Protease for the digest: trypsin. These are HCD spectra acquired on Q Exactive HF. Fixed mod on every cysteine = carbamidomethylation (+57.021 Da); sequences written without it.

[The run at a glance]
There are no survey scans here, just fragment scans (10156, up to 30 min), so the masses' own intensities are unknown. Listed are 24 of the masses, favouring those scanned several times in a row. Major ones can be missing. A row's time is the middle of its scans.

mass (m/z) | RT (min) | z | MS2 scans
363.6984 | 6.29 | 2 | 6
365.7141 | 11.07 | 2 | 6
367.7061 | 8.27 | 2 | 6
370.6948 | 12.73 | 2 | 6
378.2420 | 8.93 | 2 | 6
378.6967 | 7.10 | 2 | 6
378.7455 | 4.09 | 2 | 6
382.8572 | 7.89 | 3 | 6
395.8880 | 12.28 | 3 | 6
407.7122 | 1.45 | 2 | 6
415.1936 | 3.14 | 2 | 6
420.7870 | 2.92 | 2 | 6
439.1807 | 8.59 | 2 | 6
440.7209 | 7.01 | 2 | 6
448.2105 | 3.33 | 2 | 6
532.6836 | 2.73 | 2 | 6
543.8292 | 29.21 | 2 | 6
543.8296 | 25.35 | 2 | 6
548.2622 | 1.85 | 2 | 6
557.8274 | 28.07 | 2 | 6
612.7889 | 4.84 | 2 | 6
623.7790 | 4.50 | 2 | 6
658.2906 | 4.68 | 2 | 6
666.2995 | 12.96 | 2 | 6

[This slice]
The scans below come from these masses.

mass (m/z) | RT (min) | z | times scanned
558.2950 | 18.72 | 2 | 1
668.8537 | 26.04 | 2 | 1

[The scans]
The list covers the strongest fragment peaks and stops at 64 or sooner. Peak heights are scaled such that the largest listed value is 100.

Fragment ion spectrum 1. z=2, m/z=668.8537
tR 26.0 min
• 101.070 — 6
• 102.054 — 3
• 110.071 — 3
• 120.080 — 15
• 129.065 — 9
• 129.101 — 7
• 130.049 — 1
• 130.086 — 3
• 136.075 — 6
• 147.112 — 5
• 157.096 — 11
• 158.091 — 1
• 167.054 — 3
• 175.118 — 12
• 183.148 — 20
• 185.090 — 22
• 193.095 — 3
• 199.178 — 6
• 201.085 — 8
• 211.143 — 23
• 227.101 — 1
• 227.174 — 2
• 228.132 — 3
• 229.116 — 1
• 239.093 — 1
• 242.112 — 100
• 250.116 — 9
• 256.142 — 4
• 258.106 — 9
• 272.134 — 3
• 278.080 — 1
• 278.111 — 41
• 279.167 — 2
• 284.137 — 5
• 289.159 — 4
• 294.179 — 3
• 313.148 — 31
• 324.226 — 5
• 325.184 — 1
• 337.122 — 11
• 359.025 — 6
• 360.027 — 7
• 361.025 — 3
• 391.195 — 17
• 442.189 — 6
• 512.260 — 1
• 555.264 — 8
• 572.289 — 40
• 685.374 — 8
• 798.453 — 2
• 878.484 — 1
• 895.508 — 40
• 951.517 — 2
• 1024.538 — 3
Fragment annotation: 175.118 is y1 +R | 289.159 is y2 +N | 572.289 is y4 +PW | 685.374 is y5 +L | 798.453 is y6 +L | 895.508 is y7 +P | 185.090 is b2 +[Formyl]-GV | 242.112 is b3 +G | 313.148 is b4 +A | 442.189 is b5 +E | 158.091 is y1-NH3 | 272.134 is y2-NH3 | 555.264 is y4-NH3 | 878.484 is y7-NH3 | 157.096 is a2 | 101.070 is internal GA-CO | 129.065 is internal GA | 183.148 is internal PL-CO | 199.178 is internal LL-CO | 201.085 is internal AE | 211.143 is internal PL | 227.101 is internal EP | 227.174 is internal LL | 228.132 is internal VGA | 256.142 is internal PW-CO | 258.106 is internal GAE | 284.137 is internal PW | 324.226 is internal PLL | 102.054 is immonium E
Putative IDs:
  [Formyl]-GVGAEPLLPWNR (90%)

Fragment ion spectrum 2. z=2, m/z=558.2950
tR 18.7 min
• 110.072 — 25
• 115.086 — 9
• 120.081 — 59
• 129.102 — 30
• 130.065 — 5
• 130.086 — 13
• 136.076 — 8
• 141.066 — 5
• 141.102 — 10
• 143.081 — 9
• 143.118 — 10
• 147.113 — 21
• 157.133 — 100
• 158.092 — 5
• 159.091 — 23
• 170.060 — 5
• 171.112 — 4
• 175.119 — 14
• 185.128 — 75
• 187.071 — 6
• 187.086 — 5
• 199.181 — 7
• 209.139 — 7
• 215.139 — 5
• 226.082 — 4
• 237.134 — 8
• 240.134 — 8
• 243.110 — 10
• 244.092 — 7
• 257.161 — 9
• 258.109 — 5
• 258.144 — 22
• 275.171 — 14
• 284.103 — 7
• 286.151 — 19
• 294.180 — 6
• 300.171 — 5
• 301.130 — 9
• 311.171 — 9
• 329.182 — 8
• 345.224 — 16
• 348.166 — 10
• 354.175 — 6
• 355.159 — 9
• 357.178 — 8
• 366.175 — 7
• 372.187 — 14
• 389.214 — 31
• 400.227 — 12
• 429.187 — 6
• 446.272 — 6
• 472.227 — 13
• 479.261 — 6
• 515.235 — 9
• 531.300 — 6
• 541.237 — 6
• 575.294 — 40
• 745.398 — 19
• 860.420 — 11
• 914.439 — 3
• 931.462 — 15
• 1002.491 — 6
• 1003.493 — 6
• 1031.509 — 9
Fragment annotation: 147.113 is y1 +K | 275.171 is y2 +Q | 389.214 is y3 +N | 575.294 is y4 +W | 745.398 is y6 +GI | 860.420 is y7 +D | 931.462 is y8 +A | 1002.491 is y9 +A | 185.128 is b2 +LA | 129.102 is y1-H2O | 130.086 is y1-NH3 | 257.161 is y2-H2O | 258.144 is y2-NH3 | 372.187 is y3-NH3 | 914.439 is y8-NH3 | 157.133 is a2 | 115.086 is internal AA-CO | 143.081 is internal AA | 143.118 is internal GI-CO | 171.112 is internal GI | 187.071 is internal AD | 243.110 is internal NQ | 244.092 is internal ADG | 258.109 is internal AAD | 300.171 is internal IW | 301.130 is internal WN | 357.178 is internal ADGI | 429.187 is internal WNQ | 159.091 is immonium W | 1003.493 is y9 isotope
Putative IDs:
  LAADGIWNQK (95%)

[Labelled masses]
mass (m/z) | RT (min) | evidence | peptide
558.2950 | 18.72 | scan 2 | LAADGIWNQK
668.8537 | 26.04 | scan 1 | [Formyl]-GVGAEPLLPWNR